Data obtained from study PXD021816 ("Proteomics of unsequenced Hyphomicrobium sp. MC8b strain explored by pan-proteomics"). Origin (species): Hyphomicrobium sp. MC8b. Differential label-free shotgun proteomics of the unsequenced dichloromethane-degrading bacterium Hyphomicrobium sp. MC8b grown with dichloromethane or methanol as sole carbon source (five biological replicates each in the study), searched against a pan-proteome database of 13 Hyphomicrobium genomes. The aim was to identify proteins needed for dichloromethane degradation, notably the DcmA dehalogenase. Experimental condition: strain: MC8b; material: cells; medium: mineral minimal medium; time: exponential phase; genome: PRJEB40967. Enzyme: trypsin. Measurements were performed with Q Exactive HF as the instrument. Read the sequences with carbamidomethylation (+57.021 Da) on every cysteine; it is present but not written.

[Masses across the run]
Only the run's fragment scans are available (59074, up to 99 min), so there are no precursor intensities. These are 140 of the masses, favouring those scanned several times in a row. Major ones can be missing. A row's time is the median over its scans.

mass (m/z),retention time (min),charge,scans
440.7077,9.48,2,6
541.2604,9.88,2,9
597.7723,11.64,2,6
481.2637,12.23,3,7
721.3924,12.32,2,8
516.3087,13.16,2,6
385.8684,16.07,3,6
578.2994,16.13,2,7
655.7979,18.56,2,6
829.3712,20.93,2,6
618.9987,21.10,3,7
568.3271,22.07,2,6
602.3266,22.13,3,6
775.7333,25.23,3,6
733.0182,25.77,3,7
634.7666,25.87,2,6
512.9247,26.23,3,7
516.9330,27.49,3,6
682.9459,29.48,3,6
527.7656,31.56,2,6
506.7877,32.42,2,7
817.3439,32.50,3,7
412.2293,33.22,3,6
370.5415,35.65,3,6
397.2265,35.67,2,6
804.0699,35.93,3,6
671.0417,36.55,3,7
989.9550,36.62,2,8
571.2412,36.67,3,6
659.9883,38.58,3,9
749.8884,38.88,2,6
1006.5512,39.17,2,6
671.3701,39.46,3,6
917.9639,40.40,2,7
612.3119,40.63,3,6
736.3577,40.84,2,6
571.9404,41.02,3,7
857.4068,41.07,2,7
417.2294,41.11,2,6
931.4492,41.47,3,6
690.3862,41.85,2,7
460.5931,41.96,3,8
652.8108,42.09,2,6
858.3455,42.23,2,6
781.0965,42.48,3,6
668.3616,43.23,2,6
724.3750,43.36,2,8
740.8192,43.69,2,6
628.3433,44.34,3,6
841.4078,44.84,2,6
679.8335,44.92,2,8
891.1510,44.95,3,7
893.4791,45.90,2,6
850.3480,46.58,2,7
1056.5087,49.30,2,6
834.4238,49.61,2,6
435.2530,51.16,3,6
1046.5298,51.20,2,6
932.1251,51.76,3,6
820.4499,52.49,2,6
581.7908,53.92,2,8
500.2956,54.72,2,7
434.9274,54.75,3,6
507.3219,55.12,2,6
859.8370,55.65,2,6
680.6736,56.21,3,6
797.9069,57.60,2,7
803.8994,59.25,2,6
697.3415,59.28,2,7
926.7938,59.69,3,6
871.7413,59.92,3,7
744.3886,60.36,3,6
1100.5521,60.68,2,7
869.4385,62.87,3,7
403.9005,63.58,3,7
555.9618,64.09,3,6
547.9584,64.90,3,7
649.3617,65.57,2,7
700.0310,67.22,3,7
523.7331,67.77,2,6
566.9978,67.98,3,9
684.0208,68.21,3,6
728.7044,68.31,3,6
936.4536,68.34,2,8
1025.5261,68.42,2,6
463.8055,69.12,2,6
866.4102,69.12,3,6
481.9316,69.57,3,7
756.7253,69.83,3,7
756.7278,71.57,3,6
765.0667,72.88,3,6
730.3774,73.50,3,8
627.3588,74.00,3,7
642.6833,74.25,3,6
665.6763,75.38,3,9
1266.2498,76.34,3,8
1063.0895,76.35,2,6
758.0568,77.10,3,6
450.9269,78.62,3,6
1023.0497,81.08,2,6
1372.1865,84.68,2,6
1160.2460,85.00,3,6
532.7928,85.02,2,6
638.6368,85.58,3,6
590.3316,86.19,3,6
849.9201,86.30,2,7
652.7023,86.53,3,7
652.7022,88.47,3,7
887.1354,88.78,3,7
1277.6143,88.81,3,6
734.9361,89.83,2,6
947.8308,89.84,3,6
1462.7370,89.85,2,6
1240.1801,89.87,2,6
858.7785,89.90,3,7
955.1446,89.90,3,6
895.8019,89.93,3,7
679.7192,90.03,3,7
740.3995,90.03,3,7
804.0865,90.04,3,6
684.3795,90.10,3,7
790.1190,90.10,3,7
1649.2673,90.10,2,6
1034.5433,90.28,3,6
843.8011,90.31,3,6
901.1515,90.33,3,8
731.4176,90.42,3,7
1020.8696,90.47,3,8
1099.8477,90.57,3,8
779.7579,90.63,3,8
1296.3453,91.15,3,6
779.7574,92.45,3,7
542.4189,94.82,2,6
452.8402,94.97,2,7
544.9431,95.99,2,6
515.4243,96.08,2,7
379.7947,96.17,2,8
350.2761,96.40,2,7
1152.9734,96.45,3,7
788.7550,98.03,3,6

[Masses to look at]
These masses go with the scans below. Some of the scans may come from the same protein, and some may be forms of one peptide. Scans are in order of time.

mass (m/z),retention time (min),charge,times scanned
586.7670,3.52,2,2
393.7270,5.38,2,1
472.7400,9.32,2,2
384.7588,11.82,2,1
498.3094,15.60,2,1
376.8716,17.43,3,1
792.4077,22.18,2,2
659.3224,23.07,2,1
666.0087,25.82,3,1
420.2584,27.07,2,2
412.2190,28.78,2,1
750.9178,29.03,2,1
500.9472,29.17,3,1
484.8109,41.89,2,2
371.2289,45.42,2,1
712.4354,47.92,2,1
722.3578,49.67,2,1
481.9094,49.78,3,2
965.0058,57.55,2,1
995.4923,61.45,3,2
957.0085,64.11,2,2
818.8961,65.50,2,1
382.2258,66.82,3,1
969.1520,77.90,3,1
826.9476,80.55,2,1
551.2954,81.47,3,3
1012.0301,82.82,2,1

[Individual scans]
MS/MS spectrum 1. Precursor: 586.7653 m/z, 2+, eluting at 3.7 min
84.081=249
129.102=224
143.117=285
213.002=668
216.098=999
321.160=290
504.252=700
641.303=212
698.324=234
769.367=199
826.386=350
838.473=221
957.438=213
Rank 1: TNMGAGHGGASGR, 0.99
Source protein: Oligopeptidase B (SAMN04488557_1449, A0A1I7NBA0, Hyphomicrobium facile)
What each peak is: 504.25: y6; 641.30: y7; 321.16: y7^2; 698.32: y8; 769.37: y9; 826.39: y10; 957.44: y11; 216.10: b2

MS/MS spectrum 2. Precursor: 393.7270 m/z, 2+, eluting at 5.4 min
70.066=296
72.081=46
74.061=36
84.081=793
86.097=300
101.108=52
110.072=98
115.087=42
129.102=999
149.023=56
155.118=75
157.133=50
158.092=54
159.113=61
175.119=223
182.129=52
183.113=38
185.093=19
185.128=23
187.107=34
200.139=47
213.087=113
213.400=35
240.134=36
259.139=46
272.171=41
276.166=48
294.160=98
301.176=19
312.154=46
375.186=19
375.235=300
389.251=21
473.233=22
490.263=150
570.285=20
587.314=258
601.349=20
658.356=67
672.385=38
Rank 1: KAPDVTR, 0.99
Source protein: Protein HflK (HYPDE_23878, N0B7F1, Hyphomicrobium denitrificans)
What each peak is: 175.12: y1; 276.17: y2; 375.24: y3; 490.26: y4; 587.31: y5; 294.16: y5^2; 658.36: y6; 200.14: b2; 158.09: y1-NH3; 259.14: y2-NH3; 473.23: y4-NH3; 570.29: y5-NH3; 182.13: b2-H2O; 183.11: b2-NH3; 101.11: a1; 312.15: int. PDV; 70.07: imm(P); 72.08: imm(V); 74.06: imm(T); 84.08: imm(K-NH3)

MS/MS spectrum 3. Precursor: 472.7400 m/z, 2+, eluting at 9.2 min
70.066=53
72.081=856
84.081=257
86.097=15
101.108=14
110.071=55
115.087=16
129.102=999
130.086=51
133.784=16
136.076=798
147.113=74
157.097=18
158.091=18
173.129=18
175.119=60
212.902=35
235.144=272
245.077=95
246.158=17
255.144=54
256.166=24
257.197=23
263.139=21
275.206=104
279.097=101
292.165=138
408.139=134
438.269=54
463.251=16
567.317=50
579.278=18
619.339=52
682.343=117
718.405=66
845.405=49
Rank 1: VYDEYKK, 0.99
Source protein: Protein HflK (HYPDE_23878, N0B7F1, Hyphomicrobium denitrificans)
What each peak is: 147.11: y1; 275.21: y2; 438.27: y3; 567.32: y4; 682.34: y5; 845.41: y6; 263.14: b2; 129.10: y1-H2O; 130.09: y1-NH3; 257.20: y2-H2O; 235.14: a2; 245.08: int. DE; 279.10: int. YD; 292.17: int. YK; 408.14: int. YDE; 72.08: imm(V); 84.08: imm(K-NH3); 101.11: imm(K); 136.08: imm(Y)

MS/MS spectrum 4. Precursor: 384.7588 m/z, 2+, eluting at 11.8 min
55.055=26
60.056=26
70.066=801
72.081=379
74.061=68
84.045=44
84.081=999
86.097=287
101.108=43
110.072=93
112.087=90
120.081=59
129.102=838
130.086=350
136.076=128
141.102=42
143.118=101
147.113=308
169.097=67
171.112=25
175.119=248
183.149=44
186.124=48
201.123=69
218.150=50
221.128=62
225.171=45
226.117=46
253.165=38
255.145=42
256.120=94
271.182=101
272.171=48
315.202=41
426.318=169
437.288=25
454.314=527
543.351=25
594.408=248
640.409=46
Rank 1: RLLAPAK, 0.90
Source protein: Oligopeptidase B (SAMN04488557_1449, A0A1I7NBA0, Hyphomicrobium facile)
What each peak is: 147.11: y1; 218.15: y2; 315.20: y3; 454.31: b4; 129.10: y1-H2O; 130.09: y1-NH3; 201.12: y2-NH3; 253.17: b2-NH3; 437.29: b4-NH3; 426.32: a4; 70.07: imm(P); 84.08: imm(K-NH3); 86.10: imm(L/I); 101.11: imm(K); 112.09: imm(R-NH3)

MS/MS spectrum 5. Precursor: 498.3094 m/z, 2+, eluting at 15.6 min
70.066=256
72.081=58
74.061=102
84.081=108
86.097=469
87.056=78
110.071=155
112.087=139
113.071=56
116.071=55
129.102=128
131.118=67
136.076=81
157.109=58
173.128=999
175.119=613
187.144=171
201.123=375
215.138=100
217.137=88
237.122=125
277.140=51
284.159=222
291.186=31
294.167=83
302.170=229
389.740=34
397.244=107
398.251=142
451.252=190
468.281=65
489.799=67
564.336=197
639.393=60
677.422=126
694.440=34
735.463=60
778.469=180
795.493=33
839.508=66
Rank 1: SLTLIHRR, 0.99
Source protein: Ferredoxin--NADP reductase (SAMN04488557_3731, A0A1I7NVA1, Hyphomicrobium facile)
What each peak is: 175.12: y1; 468.28: y3; 291.19: y4^2; 694.44: y5; 795.49: y6; 398.25: y6^2; 201.12: b2; 302.17: b3; 157.11: y1-H2O; 451.25: y3-NH3; 564.34: y4-NH3; 677.42: y5-NH3; 778.47: y6-NH3; 389.74: y6-NH3^2; 284.16: b3-H2O; 397.24: b4-H2O; 173.13: a2; 489.80: precursor-NH3^2; 187.14: int. LT-CO; 215.14: int. LT; 294.17: int. HR; 74.06: imm(T); 86.10: imm(L/I); 110.07: imm(H); 112.09: imm(R-NH3)

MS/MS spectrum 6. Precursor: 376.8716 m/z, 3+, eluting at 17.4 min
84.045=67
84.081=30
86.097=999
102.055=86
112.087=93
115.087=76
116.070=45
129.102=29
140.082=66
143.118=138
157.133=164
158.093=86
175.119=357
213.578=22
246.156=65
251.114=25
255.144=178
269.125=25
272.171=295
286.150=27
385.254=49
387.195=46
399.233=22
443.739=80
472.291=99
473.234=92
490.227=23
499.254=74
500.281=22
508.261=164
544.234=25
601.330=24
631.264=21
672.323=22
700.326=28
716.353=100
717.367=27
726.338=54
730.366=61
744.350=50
Rank 1: LEREESLPR, 0.99
Source protein: Oligopeptidase B (SAMN04488557_1449, A0A1I7NBA0, Hyphomicrobium facile)
What each peak is: 175.12: y1; 272.17: y2; 385.25: y3; 472.29: y4; 601.33: y5; 730.37: y6; 443.74: y7^2; 508.26: y8^2; 399.23: b3; 744.35: b6; 158.09: y1-NH3; 255.14: y2-NH3; 499.25: y8-H2O^2; 726.34: b6-H2O; 716.35: a6; 286.15: int. ER; 544.23: int. EREE; 84.05: imm(E-H2O); 86.10: imm(L/I); 102.06: imm(E); 112.09: imm(R-NH3)

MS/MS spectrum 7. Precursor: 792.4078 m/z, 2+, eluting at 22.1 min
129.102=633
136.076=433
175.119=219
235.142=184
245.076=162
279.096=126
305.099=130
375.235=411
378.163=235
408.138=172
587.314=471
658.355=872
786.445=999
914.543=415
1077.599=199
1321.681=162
Compared with scan 3, the neutral mass is about 639.34 Da heavier. Moved by the same mass: that scan's y1 to 786.45 (y7 here), y2 to 914.54 (y8 here), y3 to 1077.60 (y9 here), y5 to 1321.68 (y11 here).
Rank 1: VYDEYKKAPDVTR, 0.99
Source protein: Protein HflK (HYPDE_23878, N0B7F1, Hyphomicrobium denitrificans)
What each peak is: 175.12: y1; 375.24: y3; 587.31: y5; 658.36: y6; 786.45: y7; 914.54: y8; 1077.60: y9; 1321.68: y11; 378.16: b3; 235.14: a2; 245.08: int. DE; 279.10: int. YD; 408.14: int. YDE; 136.08: imm(Y)

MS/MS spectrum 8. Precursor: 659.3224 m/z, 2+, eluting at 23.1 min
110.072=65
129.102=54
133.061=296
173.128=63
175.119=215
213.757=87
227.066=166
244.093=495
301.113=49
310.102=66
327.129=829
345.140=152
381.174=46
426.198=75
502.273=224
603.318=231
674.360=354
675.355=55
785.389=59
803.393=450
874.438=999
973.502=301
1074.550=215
Rank 1: DQTVAEATGQAAR, 0.99
Source protein: Protein HflK (HYPDE_23878, N0B7F1, Hyphomicrobium denitrificans)
What each peak is: 175.12: y1; 502.27: y5; 603.32: y6; 674.36: y7; 803.39: y8; 874.44: y9; 973.50: y10; 1074.55: y11; 244.09: b2; 345.14: b3; 785.39: y8-H2O; 227.07: b2-NH3; 327.13: b3-H2O; 426.20: b4-H2O

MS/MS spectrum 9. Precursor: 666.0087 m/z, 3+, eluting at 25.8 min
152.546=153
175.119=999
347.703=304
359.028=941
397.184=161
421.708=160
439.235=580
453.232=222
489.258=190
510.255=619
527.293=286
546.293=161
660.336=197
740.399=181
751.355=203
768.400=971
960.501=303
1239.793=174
Rank 1: RQE(me)VPSGHNPADYVTRR, 0.20; R(me)QEVPSGHNPADYVTRR, 0.15; anything else, 0.65
The site of the modification is ambiguous.
Source protein: a variant or close relative of Oligopeptidase B (SAMN04488557_1449, A0A1I7NBA0, Hyphomicrobium facile), if the peptide is right
What each peak is (best match): 175.12: y1; 347.70: y5^2; 489.26: y8^2; 527.29: b4; 768.40: b7; 453.23: b8^2; 510.26: b9^2; 660.34: precursor-NH3^3

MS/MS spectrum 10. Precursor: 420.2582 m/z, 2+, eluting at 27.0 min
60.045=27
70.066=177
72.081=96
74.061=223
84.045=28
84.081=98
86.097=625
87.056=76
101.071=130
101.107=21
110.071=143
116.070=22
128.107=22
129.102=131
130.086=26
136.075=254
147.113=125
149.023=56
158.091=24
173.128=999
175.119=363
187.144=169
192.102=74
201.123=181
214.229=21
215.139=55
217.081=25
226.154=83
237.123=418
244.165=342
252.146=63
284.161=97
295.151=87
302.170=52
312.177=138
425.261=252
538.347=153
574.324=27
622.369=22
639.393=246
Compared with scan 5, the neutral mass is about 156.10 Da lighter. The peaks in common include scan 5's b2, b3 and y1. Moved by the same mass: scan 5's y3 to 312.18 (y2 here), y5 to 538.35 (y4 here), y6 to 639.39 (y5 here).
Rank 1: SLTLIHR, 0.99
Source protein: Ferredoxin--NADP reductase (SAMN04488557_3731, A0A1I7NVA1, Hyphomicrobium facile)
What each peak is: 175.12: y1; 312.18: y2; 425.26: y3; 538.35: y4; 639.39: y5; 201.12: b2; 302.17: b3; 158.09: y1-NH3; 295.15: y2-NH3; 622.37: y5-NH3; 284.16: b3-H2O; 60.05: a1; 173.13: a2; 187.14: int. LT-CO; 215.14: int. LT; 74.06: imm(T); 86.10: imm(L/I); 110.07: imm(H)

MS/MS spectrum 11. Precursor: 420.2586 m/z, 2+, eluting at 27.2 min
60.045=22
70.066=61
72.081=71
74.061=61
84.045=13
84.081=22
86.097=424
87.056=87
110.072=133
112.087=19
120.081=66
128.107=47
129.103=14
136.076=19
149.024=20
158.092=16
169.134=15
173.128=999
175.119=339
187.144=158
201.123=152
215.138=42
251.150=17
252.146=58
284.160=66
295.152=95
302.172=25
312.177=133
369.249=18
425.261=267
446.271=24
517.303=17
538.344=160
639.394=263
Same precursor as scan 10 and at about the same time. The peaks in common include scan 10's b2, b3, y1, y2, y3, y4 and y5.
Rank 1: SLTLIHR, 0.99
Source protein: Ferredoxin--NADP reductase (SAMN04488557_3731, A0A1I7NVA1, Hyphomicrobium facile)
What each peak is: 175.12: y1; 312.18: y2; 425.26: y3; 538.34: y4; 639.39: y5; 201.12: b2; 302.17: b3; 158.09: y1-NH3; 295.15: y2-NH3; 284.16: b3-H2O; 60.05: a1; 173.13: a2; 187.14: int. LT-CO; 215.14: int. LT; 251.15: int. IH; 74.06: imm(T); 86.10: imm(L/I); 110.07: imm(H); 112.09: imm(R-NH3)

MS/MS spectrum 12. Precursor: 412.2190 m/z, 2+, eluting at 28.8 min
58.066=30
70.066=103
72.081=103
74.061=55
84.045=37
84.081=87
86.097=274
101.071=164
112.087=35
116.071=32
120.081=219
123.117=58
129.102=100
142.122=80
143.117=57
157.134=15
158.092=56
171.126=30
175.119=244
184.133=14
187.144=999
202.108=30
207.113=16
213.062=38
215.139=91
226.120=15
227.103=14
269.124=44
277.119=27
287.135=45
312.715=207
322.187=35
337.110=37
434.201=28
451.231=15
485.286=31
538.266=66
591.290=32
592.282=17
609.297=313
Rank 1: TLASFER, 0.95
Source protein: Pyrroline-5-carboxylate reductase (proC, A0A1I7MYL4, Hyphomicrobium facile)
What each peak is: 175.12: y1; 451.23: y3; 538.27: y4; 609.30: y5; 215.14: b2; 158.09: y1-NH3; 287.14: y2-NH3; 434.20: y3-NH3; 591.29: y5-H2O; 74.06: a1; 187.14: a2; 277.12: int. FE; 84.05: imm(E-H2O); 86.10: imm(L/I); 112.09: imm(R-NH3); 120.08: imm(F)

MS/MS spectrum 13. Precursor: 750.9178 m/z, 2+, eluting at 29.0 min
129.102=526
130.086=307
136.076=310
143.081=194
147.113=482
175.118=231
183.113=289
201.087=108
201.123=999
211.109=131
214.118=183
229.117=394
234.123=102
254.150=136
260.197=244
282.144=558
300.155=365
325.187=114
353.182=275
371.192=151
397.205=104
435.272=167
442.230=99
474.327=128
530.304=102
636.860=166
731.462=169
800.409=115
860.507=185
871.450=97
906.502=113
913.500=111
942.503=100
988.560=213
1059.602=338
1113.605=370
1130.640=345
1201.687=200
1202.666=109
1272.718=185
Rank 1: EVAAAAQEKETLIK, 0.99
Source protein: Protein HflK (HYPDE_23878, N0B7F1, Hyphomicrobium denitrificans)
What each peak is: 147.11: y1; 260.20: y2; 474.33: y4; 731.46: y6; 860.51: y7; 988.56: y8; 1059.60: y9; 530.30: y9^2; 1130.64: y10; 1201.69: y11; 1272.72: y12; 636.86: y12^2; 229.12: b2; 300.16: b3; 371.19: b4; 442.23: b5; 129.10: y1-H2O; 130.09: y1-NH3; 1113.61: y10-NH3; 211.11: b2-H2O; 282.14: b3-H2O; 353.18: b4-H2O; 201.12: a2; 143.08: int. AA; 214.12: int. AAA

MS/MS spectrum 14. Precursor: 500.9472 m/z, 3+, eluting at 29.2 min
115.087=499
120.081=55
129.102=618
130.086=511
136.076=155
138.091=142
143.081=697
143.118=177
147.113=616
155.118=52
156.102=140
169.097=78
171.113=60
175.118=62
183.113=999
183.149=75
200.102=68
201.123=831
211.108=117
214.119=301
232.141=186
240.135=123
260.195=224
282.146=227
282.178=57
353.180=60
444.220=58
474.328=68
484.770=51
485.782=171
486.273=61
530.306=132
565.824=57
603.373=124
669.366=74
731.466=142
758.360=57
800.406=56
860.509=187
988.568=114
The same neutral mass as scan 13, in a different charge state and at about the same time. The peaks in common include that scan's y1, y2, y4, y6, y7, y8 and y9^2.
Rank 1: EVAAAAQEKETLIK, 0.99
Source protein: Protein HflK (HYPDE_23878, N0B7F1, Hyphomicrobium denitrificans)
What each peak is: 147.11: y1; 260.20: y2; 474.33: y4; 603.37: y5; 731.47: y6; 860.51: y7; 988.57: y8; 530.31: y9^2; 565.82: y10^2; 129.10: y1-H2O; 130.09: y1-NH3; 485.78: y8-H2O^2; 486.27: y8-NH3^2; 211.11: b2-H2O; 282.15: b3-H2O; 353.18: b4-H2O; 201.12: a2; 115.09: int. AA-CO; 143.08: int. AA; 143.12: int. VA-CO; 171.11: int. VA; 200.10: int. AQ; 214.12: int. AAA

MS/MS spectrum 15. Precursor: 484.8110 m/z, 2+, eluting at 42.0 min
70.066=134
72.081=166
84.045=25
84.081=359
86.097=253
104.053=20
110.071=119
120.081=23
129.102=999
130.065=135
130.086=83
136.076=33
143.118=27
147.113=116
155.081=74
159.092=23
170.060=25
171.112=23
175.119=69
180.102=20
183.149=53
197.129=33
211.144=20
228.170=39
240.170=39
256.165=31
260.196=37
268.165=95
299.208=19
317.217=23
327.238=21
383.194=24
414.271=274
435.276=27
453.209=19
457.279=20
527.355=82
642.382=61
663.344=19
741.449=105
Rank 1: VKVDLPGIK, 0.99
Source protein: Uncharacterized protein (SAMN04488557_0418, A0A1I7MV72, Hyphomicrobium facile)
What each peak is: 147.11: y1; 260.20: y2; 317.22: y3; 414.27: y4; 527.36: y5; 642.38: y6; 741.45: y7; 435.28: y8^2; 228.17: b2; 327.24: b3; 129.10: y1-H2O; 130.09: y1-NH3; 299.21: y3-H2O; 211.14: b2-NH3; 268.17: int. LPG; 383.19: int. DLPG; 70.07: imm(P); 72.08: imm(V); 84.08: imm(K-NH3); 86.10: imm(L/I)

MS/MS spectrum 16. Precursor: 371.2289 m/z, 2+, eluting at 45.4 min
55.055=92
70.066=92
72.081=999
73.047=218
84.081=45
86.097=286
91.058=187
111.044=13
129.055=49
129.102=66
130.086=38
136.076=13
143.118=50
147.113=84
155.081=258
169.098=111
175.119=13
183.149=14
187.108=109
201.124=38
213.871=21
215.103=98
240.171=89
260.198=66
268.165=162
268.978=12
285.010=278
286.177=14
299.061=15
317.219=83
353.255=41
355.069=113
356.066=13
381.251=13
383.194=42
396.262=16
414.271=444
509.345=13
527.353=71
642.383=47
Compared with scan 15, the neutral mass is about 227.16 Da lighter. The peaks in common include scan 15's y1, y2, y3, y4, y5 and y6.
Rank 1: VDLPGIK, 0.99
Source protein: Uncharacterized protein (SAMN04488557_0418, A0A1I7MV72, Hyphomicrobium facile)
What each peak is: 147.11: y1; 260.20: y2; 317.22: y3; 414.27: y4; 527.35: y5; 642.38: y6; 215.10: b2; 129.10: y1-H2O; 130.09: y1-NH3; 396.26: y4-H2O; 187.11: a2; 155.08: int. PG; 268.17: int. LPG; 381.25: int. LPGI; 383.19: int. DLPG; 70.07: imm(P); 72.08: imm(V); 84.08: imm(K-NH3); 86.10: imm(L/I)

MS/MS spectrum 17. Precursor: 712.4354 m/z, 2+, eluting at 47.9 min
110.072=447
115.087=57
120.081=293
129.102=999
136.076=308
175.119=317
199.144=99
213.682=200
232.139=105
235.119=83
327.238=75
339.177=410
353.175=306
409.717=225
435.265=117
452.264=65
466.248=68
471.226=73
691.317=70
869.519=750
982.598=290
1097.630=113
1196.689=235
Compared with scan 15, this peptide measures about 455.25 Da heavier. The peaks in common include scan 15's b3. Shifted by that mass: that scan's y4 to 869.52 (y8 here), y5 to 982.60 (y9 here), y6 to 1097.63 (y10 here), y7 to 1196.69 (y11 here).
Rank 1: VKVDLPGIKIEGR, 0.98
Source protein: Uncharacterized protein (SAMN04488557_0418, A0A1I7MV72, Hyphomicrobium facile)
What each peak is: 175.12: y1; 232.14: y2; 869.52: y8; 435.27: y8^2; 982.60: y9; 1097.63: y10; 1196.69: y11; 327.24: b3

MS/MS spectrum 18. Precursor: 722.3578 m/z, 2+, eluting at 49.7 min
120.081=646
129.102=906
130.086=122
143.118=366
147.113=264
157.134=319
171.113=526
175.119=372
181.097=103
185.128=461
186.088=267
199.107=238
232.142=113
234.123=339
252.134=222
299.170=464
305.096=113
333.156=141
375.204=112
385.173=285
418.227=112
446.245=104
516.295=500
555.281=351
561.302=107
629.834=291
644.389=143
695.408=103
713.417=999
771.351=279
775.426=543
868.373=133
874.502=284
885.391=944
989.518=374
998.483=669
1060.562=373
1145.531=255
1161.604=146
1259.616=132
Rank 1: IANFINSEHWGR, 0.99
Source protein: Phosphatidylglycerol--prolipoprotein diacylglyceryl transferase (lgt, N0BEF8, Hyphomicrobium denitrificans)
What each peak is: 175.12: y1; 232.14: y2; 418.23: y3; 555.28: y4; 771.35: y6; 885.39: y7; 998.48: y8; 1145.53: y9; 1259.62: y10; 185.13: b2; 299.17: b3; 446.25: b4; 868.37: y7-NH3; 157.13: a2; 186.09: int. AN; 333.16: int. ANF; 375.20: int. NFI; 120.08: imm(F)

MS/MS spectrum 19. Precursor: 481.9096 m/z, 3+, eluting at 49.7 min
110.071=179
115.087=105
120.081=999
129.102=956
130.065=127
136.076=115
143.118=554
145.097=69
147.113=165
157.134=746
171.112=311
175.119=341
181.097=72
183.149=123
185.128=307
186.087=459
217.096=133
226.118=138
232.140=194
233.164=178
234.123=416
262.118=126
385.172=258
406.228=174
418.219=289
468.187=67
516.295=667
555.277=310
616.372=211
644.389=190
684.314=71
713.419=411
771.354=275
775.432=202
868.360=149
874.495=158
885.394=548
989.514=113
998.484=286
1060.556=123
The same neutral mass as scan 18, in a different charge state and at about the same time. Shared peaks include scan 18's b2, y1, y2, y3, y4, y6, y7 and y8.
Rank 1: IANFINSEHWGR, 0.99
Source protein: Phosphatidylglycerol--prolipoprotein diacylglyceryl transferase (lgt, N0BEF8, Hyphomicrobium denitrificans)
What each peak is: 175.12: y1; 232.14: y2; 418.22: y3; 555.28: y4; 684.31: y5; 771.35: y6; 885.39: y7; 998.48: y8; 185.13: b2; 868.36: y7-NH3; 157.13: a2; 186.09: int. AN; 234.12: int. NF-CO; 262.12: int. NF; 110.07: imm(H); 120.08: imm(F)

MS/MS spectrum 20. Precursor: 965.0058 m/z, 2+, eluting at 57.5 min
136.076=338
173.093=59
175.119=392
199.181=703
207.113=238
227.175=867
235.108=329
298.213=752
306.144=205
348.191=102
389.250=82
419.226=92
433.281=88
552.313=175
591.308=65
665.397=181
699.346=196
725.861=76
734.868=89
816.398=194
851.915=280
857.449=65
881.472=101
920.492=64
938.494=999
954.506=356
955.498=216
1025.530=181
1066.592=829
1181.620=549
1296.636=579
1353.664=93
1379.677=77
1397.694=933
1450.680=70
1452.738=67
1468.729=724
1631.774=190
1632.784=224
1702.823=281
Rank 1: LLAYATDDKGSELYTIR, 0.99
Source protein: a variant or close relative of Oligopeptidase B (SAMN04488557_1449, A0A1I7NBA0, Hyphomicrobium facile)
What each peak is: 175.12: y1; 389.25: y3; 552.31: y4; 665.40: y5; 881.47: y7; 938.49: y8; 1066.59: y9; 1181.62: y10; 591.31: y10^2; 1296.64: y11; 1397.69: y12; 699.35: y12^2; 1468.73: y13; 734.87: y13^2; 1631.77: y14; 816.40: y14^2; 1702.82: y15; 851.92: y15^2; 227.18: b2; 298.21: b3; 920.49: y8-H2O; 1379.68: y12-H2O; 725.86: y13-H2O^2; 199.18: a2; 173.09: int. AT; 207.11: int. AY-CO; 235.11: int. AY; 306.14: int. AYA; 348.19: int. LAY; 419.23: int. LAYA; 136.08: imm(Y); 1632.78: y14 13C

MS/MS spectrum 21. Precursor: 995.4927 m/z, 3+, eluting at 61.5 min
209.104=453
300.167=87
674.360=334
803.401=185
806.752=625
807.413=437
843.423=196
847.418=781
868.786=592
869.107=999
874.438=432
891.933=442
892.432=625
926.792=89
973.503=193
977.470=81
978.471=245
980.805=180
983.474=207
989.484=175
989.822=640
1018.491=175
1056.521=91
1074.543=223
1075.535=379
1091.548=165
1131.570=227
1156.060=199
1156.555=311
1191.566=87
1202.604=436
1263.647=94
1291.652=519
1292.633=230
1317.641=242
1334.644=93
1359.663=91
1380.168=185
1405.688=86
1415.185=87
Relative to scan 8, the neutral mass is about 1666.83 Da heavier. Recurring here: scan 8's y7, y8, y9, y10 and y11.
Rank 1: AHGEADRIVAAAEGYRDQTVAEATGQAAR, 0.99
Source protein: Protein HflK (HYPDE_23878, N0B7F1, Hyphomicrobium denitrificans)
What each peak is: 674.36: y7; 803.40: y8; 874.44: y9; 973.50: y10; 1074.54: y11; 1202.60: y12; 1317.64: y13; 847.42: y16^2; 1018.49: y20^2; 209.10: b2; 1091.55: b11; 1291.65: b13; 891.93: b17^2; 1156.06: b22^2; 1191.57: b23^2; 1334.64: b26^2; 1405.69: b28^2; 300.17: y3-NH3; 1380.17: y27-NH3^2; 1263.65: a13; 989.48: precursor-H2O^3; 989.82: precursor-NH3^3; 892.43: b17^2 13C; 1156.56: b22^2 13C

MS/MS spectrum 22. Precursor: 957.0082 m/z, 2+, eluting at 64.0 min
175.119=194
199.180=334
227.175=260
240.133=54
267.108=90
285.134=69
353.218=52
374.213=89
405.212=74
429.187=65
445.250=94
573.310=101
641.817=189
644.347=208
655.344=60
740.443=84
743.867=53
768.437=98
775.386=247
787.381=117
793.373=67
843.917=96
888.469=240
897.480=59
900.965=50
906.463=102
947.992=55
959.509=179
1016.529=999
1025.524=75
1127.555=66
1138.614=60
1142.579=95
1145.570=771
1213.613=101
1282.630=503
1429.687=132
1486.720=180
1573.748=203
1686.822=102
Rank 1: LILSGFHEGALM(ox)AQAAHK with an M+3 precursor, 0.55; anything else, 0.45
Source protein: Ferredoxin--NADP reductase (SAMN04488557_3731, A0A1I7NVA1, Hyphomicrobium facile), if the peptide is right
What each peak is: 1142.58: y11; 227.18: b2; 768.44: b7; 897.48: b8; 1025.52: b10; 1138.61: b11; 199.18: a2; 740.44: a7

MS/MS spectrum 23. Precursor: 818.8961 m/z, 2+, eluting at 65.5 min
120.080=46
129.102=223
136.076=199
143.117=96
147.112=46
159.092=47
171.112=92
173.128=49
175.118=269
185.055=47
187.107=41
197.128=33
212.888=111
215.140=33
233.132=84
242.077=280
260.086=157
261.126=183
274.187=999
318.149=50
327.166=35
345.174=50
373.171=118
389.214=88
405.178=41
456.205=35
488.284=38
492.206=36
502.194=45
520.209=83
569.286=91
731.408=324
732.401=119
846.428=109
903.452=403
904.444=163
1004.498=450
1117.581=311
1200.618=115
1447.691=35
Rank 1: DSGLM(ox)LTGDGSVVDVR, 0.99
Source protein: Protein HflK (HYPDE_23878, N0B7F1, Hyphomicrobium denitrificans)
What each peak is: 175.12: y1; 274.19: y2; 389.21: y3; 488.28: y4; 731.41: y7; 846.43: y8; 903.45: y9; 1004.50: y10; 1117.58: y11; 260.09: b3; 373.17: b4; 520.21: b5; 1200.62: y12-CH4SO; 185.06: b2-H2O; 242.08: b3-H2O; 456.21: b5-CH4SO; 502.19: b5-H2O; 345.17: a4; 143.12: int. GL-CO; 171.11: int. GL; 187.11: int. SV; 197.13: int. LT-H2O; 215.14: int. LT; 233.13: int. LM(ox)-CO; 261.13: int. LM(ox); 318.15: int. GLM(ox); 405.18: int. SGLM(ox)

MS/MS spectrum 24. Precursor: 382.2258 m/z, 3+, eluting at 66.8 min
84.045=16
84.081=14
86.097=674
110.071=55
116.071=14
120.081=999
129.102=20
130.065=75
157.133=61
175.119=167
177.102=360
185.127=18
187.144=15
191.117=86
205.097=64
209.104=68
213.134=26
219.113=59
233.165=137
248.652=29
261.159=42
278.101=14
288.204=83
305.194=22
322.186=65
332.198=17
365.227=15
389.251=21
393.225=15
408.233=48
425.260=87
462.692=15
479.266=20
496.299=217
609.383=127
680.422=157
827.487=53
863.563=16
Rank 1: GFIFAIAHIR, 0.99
Source protein: Oligopeptidase B (SAMN04488557_1449, A0A1I7NBA0, Hyphomicrobium facile)
What each peak is: 175.12: y1; 288.20: y2; 425.26: y3; 213.13: y3^2; 496.30: y4; 248.65: y4^2; 609.38: y5; 305.19: y5^2; 680.42: y6; 827.49: y7; 205.10: b2; 408.23: y3-NH3; 332.20: y6-NH3^2; 177.10: a2; 157.13: int. AI-CO; 185.13: int. AI; 191.12: int. FA-CO; 209.10: int. AH; 219.11: int. FA; 233.17: int. FI-CO; 261.16: int. FI; 322.19: int. IAH; 393.23: int. AIAH; 479.27: int. FIFA; 86.10: imm(L/I); 110.07: imm(H); 120.08: imm(F)

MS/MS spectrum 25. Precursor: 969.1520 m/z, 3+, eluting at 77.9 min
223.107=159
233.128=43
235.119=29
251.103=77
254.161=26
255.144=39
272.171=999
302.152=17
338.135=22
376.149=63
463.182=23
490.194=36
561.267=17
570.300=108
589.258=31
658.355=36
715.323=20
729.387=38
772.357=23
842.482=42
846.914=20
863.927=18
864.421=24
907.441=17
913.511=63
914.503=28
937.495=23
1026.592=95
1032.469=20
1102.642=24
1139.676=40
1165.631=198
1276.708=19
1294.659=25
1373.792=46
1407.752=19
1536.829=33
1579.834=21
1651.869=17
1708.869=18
Rank 1: SYSPYDNVEAKDYPHILALAGLTDPR, 0.90
Source protein: Oligopeptidase B (SAMN04488557_1449, A0A1I7NBA0, Hyphomicrobium facile)
What each peak is: 272.17: y2; 658.36: y6; 729.39: y7; 842.48: y8; 913.51: y9; 1026.59: y10; 1139.68: y11; 1373.79: y13; 1536.83: y14; 1651.87: y15; 251.10: b2; 338.14: b3; 1032.47: b18^2; 254.16: y2-H2O; 255.14: y2-NH3; 223.11: a2; 235.12: int. PH; 376.15: int. PYD; 463.18: int. SPYD; 490.19: int. PYDN; 589.26: int. PYDNV

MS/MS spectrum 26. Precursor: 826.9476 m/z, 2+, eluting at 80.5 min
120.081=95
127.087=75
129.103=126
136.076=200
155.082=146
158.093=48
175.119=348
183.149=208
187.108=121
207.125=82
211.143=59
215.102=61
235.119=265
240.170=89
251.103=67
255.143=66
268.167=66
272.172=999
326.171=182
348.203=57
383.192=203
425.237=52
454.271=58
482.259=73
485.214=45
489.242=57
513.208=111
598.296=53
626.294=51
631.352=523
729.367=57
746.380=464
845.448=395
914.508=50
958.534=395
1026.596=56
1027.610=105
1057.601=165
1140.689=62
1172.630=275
Rank 1: DYPHILALAGLTDPR with an M+1 precursor, 0.60; anything else, 0.40
Source protein: Oligopeptidase B (SAMN04488557_1449, A0A1I7NBA0, Hyphomicrobium facile), if the peptide is right
What each peak is: 175.12: y1; 272.17: y2; 1026.60: y10; 513.21: b4; 626.29: b5; 158.09: y1-NH3; 255.14: y2-NH3; 251.10: a2; 485.21: a4; 598.30: a5; 348.20: int. PHI; 136.08: imm(Y)

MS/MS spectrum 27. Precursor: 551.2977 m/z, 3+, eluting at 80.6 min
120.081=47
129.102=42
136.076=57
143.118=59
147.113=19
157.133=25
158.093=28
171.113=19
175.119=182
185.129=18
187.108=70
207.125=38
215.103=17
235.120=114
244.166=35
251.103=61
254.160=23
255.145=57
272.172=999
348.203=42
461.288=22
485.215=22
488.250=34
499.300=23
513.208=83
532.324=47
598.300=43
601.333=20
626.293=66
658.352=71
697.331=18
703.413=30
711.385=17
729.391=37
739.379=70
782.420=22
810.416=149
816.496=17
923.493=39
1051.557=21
Relative to scan 25, this peptide measures about 1253.56 Da lighter. Shared peaks include scan 25's y2, y6 and y7.
Rank 1: DYPHILALAGLTDPR, 0.99
Source protein: Oligopeptidase B (SAMN04488557_1449, A0A1I7NBA0, Hyphomicrobium facile)
What each peak is: 175.12: y1; 272.17: y2; 488.25: y4; 601.33: y5; 658.35: y6; 729.39: y7; 513.21: b4; 626.29: b5; 739.38: b6; 810.42: b7; 923.49: b8; 1051.56: b10; 158.09: y1-NH3; 254.16: y2-H2O; 255.15: y2-NH3; 711.39: y7-H2O; 251.10: a2; 485.22: a4; 598.30: a5; 782.42: a7; 143.12: int. GL-CO; 157.13: int. LA-CO; 171.11: int. GL; 185.13: int. LA; 207.13: int. PH-CO; 235.12: int. PH; 348.20: int. PHI; 461.29: int. PHIL; 532.32: int. PHILA; 136.08: imm(Y)

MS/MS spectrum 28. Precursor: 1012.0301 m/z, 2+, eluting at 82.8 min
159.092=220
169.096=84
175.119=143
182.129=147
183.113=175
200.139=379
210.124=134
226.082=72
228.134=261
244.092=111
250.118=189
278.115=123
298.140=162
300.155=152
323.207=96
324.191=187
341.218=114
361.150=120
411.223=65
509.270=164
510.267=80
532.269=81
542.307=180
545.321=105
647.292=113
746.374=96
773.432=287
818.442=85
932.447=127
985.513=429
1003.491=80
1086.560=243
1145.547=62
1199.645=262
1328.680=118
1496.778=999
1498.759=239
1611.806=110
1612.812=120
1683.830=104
Rank 1: QVLADPAELTPDVEIWAR, 0.99
Source protein: N-terminal double-transmembrane domain-containing protein (SAMN04488557_0912, A0A1I7N0B6, Hyphomicrobium facile)
What each peak is: 175.12: y1; 545.32: y4; 773.43: y6; 985.51: y8; 1086.56: y9; 1199.65: y10; 1328.68: y11; 1496.78: y13; 1611.81: y14; 228.13: b2; 341.22: b3; 210.12: b2-H2O; 323.21: b3-H2O; 324.19: b3-NH3; 509.27: b5-H2O; 200.14: a2; 169.10: int. PA; 298.14: int. PAE; 300.16: int. LAD; 411.22: int. PAEL; 159.09: imm(W); 1612.81: y14 13C

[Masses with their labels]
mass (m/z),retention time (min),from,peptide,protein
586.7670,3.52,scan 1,TNMGAGHGGASGR,Oligopeptidase B (A0A1I7NBA0)
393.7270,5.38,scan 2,KAPDVTR,Protein HflK (N0B7F1)
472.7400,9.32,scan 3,VYDEYKK,Protein HflK (N0B7F1)
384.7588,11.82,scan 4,RLLAPAK,Oligopeptidase B (A0A1I7NBA0)
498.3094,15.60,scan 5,SLTLIHRR,Ferredoxin--NADP reductase (A0A1I7NVA1)
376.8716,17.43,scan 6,LEREESLPR,Oligopeptidase B (A0A1I7NBA0)
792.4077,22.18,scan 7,VYDEYKKAPDVTR,Protein HflK (N0B7F1)
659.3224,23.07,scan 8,DQTVAEATGQAAR,Protein HflK (N0B7F1)
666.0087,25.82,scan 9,RQE(me)VPSGHNPADYVTRR (only a guess),"a variant or close relative of Oligopeptidase B (A0A1I7NBA0), if the peptide is right"
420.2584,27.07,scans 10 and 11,SLTLIHR,Ferredoxin--NADP reductase (A0A1I7NVA1)
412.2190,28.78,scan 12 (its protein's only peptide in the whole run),TLASFER,proC (rests on one peptide)
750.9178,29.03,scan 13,EVAAAAQEKETLIK,Protein HflK (N0B7F1)
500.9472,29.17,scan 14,EVAAAAQEKETLIK,Protein HflK (N0B7F1)
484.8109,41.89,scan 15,VKVDLPGIK,Uncharacterized protein (A0A1I7MV72)
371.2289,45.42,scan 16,VDLPGIK,Uncharacterized protein (A0A1I7MV72)
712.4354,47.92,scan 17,VKVDLPGIKIEGR,Uncharacterized protein (A0A1I7MV72)
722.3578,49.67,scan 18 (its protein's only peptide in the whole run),IANFINSEHWGR,lgt (rests on one peptide)
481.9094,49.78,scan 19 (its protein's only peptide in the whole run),IANFINSEHWGR,lgt (rests on one peptide)
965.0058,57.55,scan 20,LLAYATDDKGSELYTIR,a variant or close relative of Oligopeptidase B (A0A1I7NBA0)
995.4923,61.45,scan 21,AHGEADRIVAAAEGYRDQTVAEATGQAAR,Protein HflK (N0B7F1)
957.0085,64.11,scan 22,LILSGFHEGALM(ox)AQAAHK with an M+3 precursor (uncertain),"Ferredoxin--NADP reductase (A0A1I7NVA1), if the peptide is right"
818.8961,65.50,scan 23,DSGLM(ox)LTGDGSVVDVR,Protein HflK (N0B7F1)
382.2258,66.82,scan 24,GFIFAIAHIR,Oligopeptidase B (A0A1I7NBA0)
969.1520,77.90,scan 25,SYSPYDNVEAKDYPHILALAGLTDPR,Oligopeptidase B (A0A1I7NBA0)
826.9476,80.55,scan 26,DYPHILALAGLTDPR with an M+1 precursor (uncertain),"Oligopeptidase B (A0A1I7NBA0), if the peptide is right"
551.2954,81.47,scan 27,DYPHILALAGLTDPR,Oligopeptidase B (A0A1I7NBA0)
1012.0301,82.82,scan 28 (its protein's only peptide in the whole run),QVLADPAELTPDVEIWAR,N-terminal double-transmembrane domain-containing protein (A0A1I7N0B6) (rests on one peptide)

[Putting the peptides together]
- Scans 1, 4, 6, 20, 24, 25 and 27: 7 peptides of Oligopeptidase B (SAMN04488557_1449, A0A1I7NBA0, Hyphomicrobium facile) or of its close relatives. Scans 9 and 26 may belong here too.
- Scans 2, 3, 7, 8, 13, 14, 21 and 23: 7 peptides of Protein HflK (HYPDE_23878, N0B7F1, Hyphomicrobium denitrificans). These scans cover residues 154-169, 271-284, 297-325 and 329-341 of its 388 residues.
- Scans 5, 10 and 11: 2 peptides of Ferredoxin--NADP reductase (SAMN04488557_3731, A0A1I7NVA1, Hyphomicrobium facile). These scans cover residues 198-205 of its 360 residues. Scan 22 may belong here too.
- Scans 15, 16 and 17: 3 peptides of Uncharacterized protein (SAMN04488557_0418, A0A1I7MV72, Hyphomicrobium facile). These scans cover residues 30-42 of its 42 residues.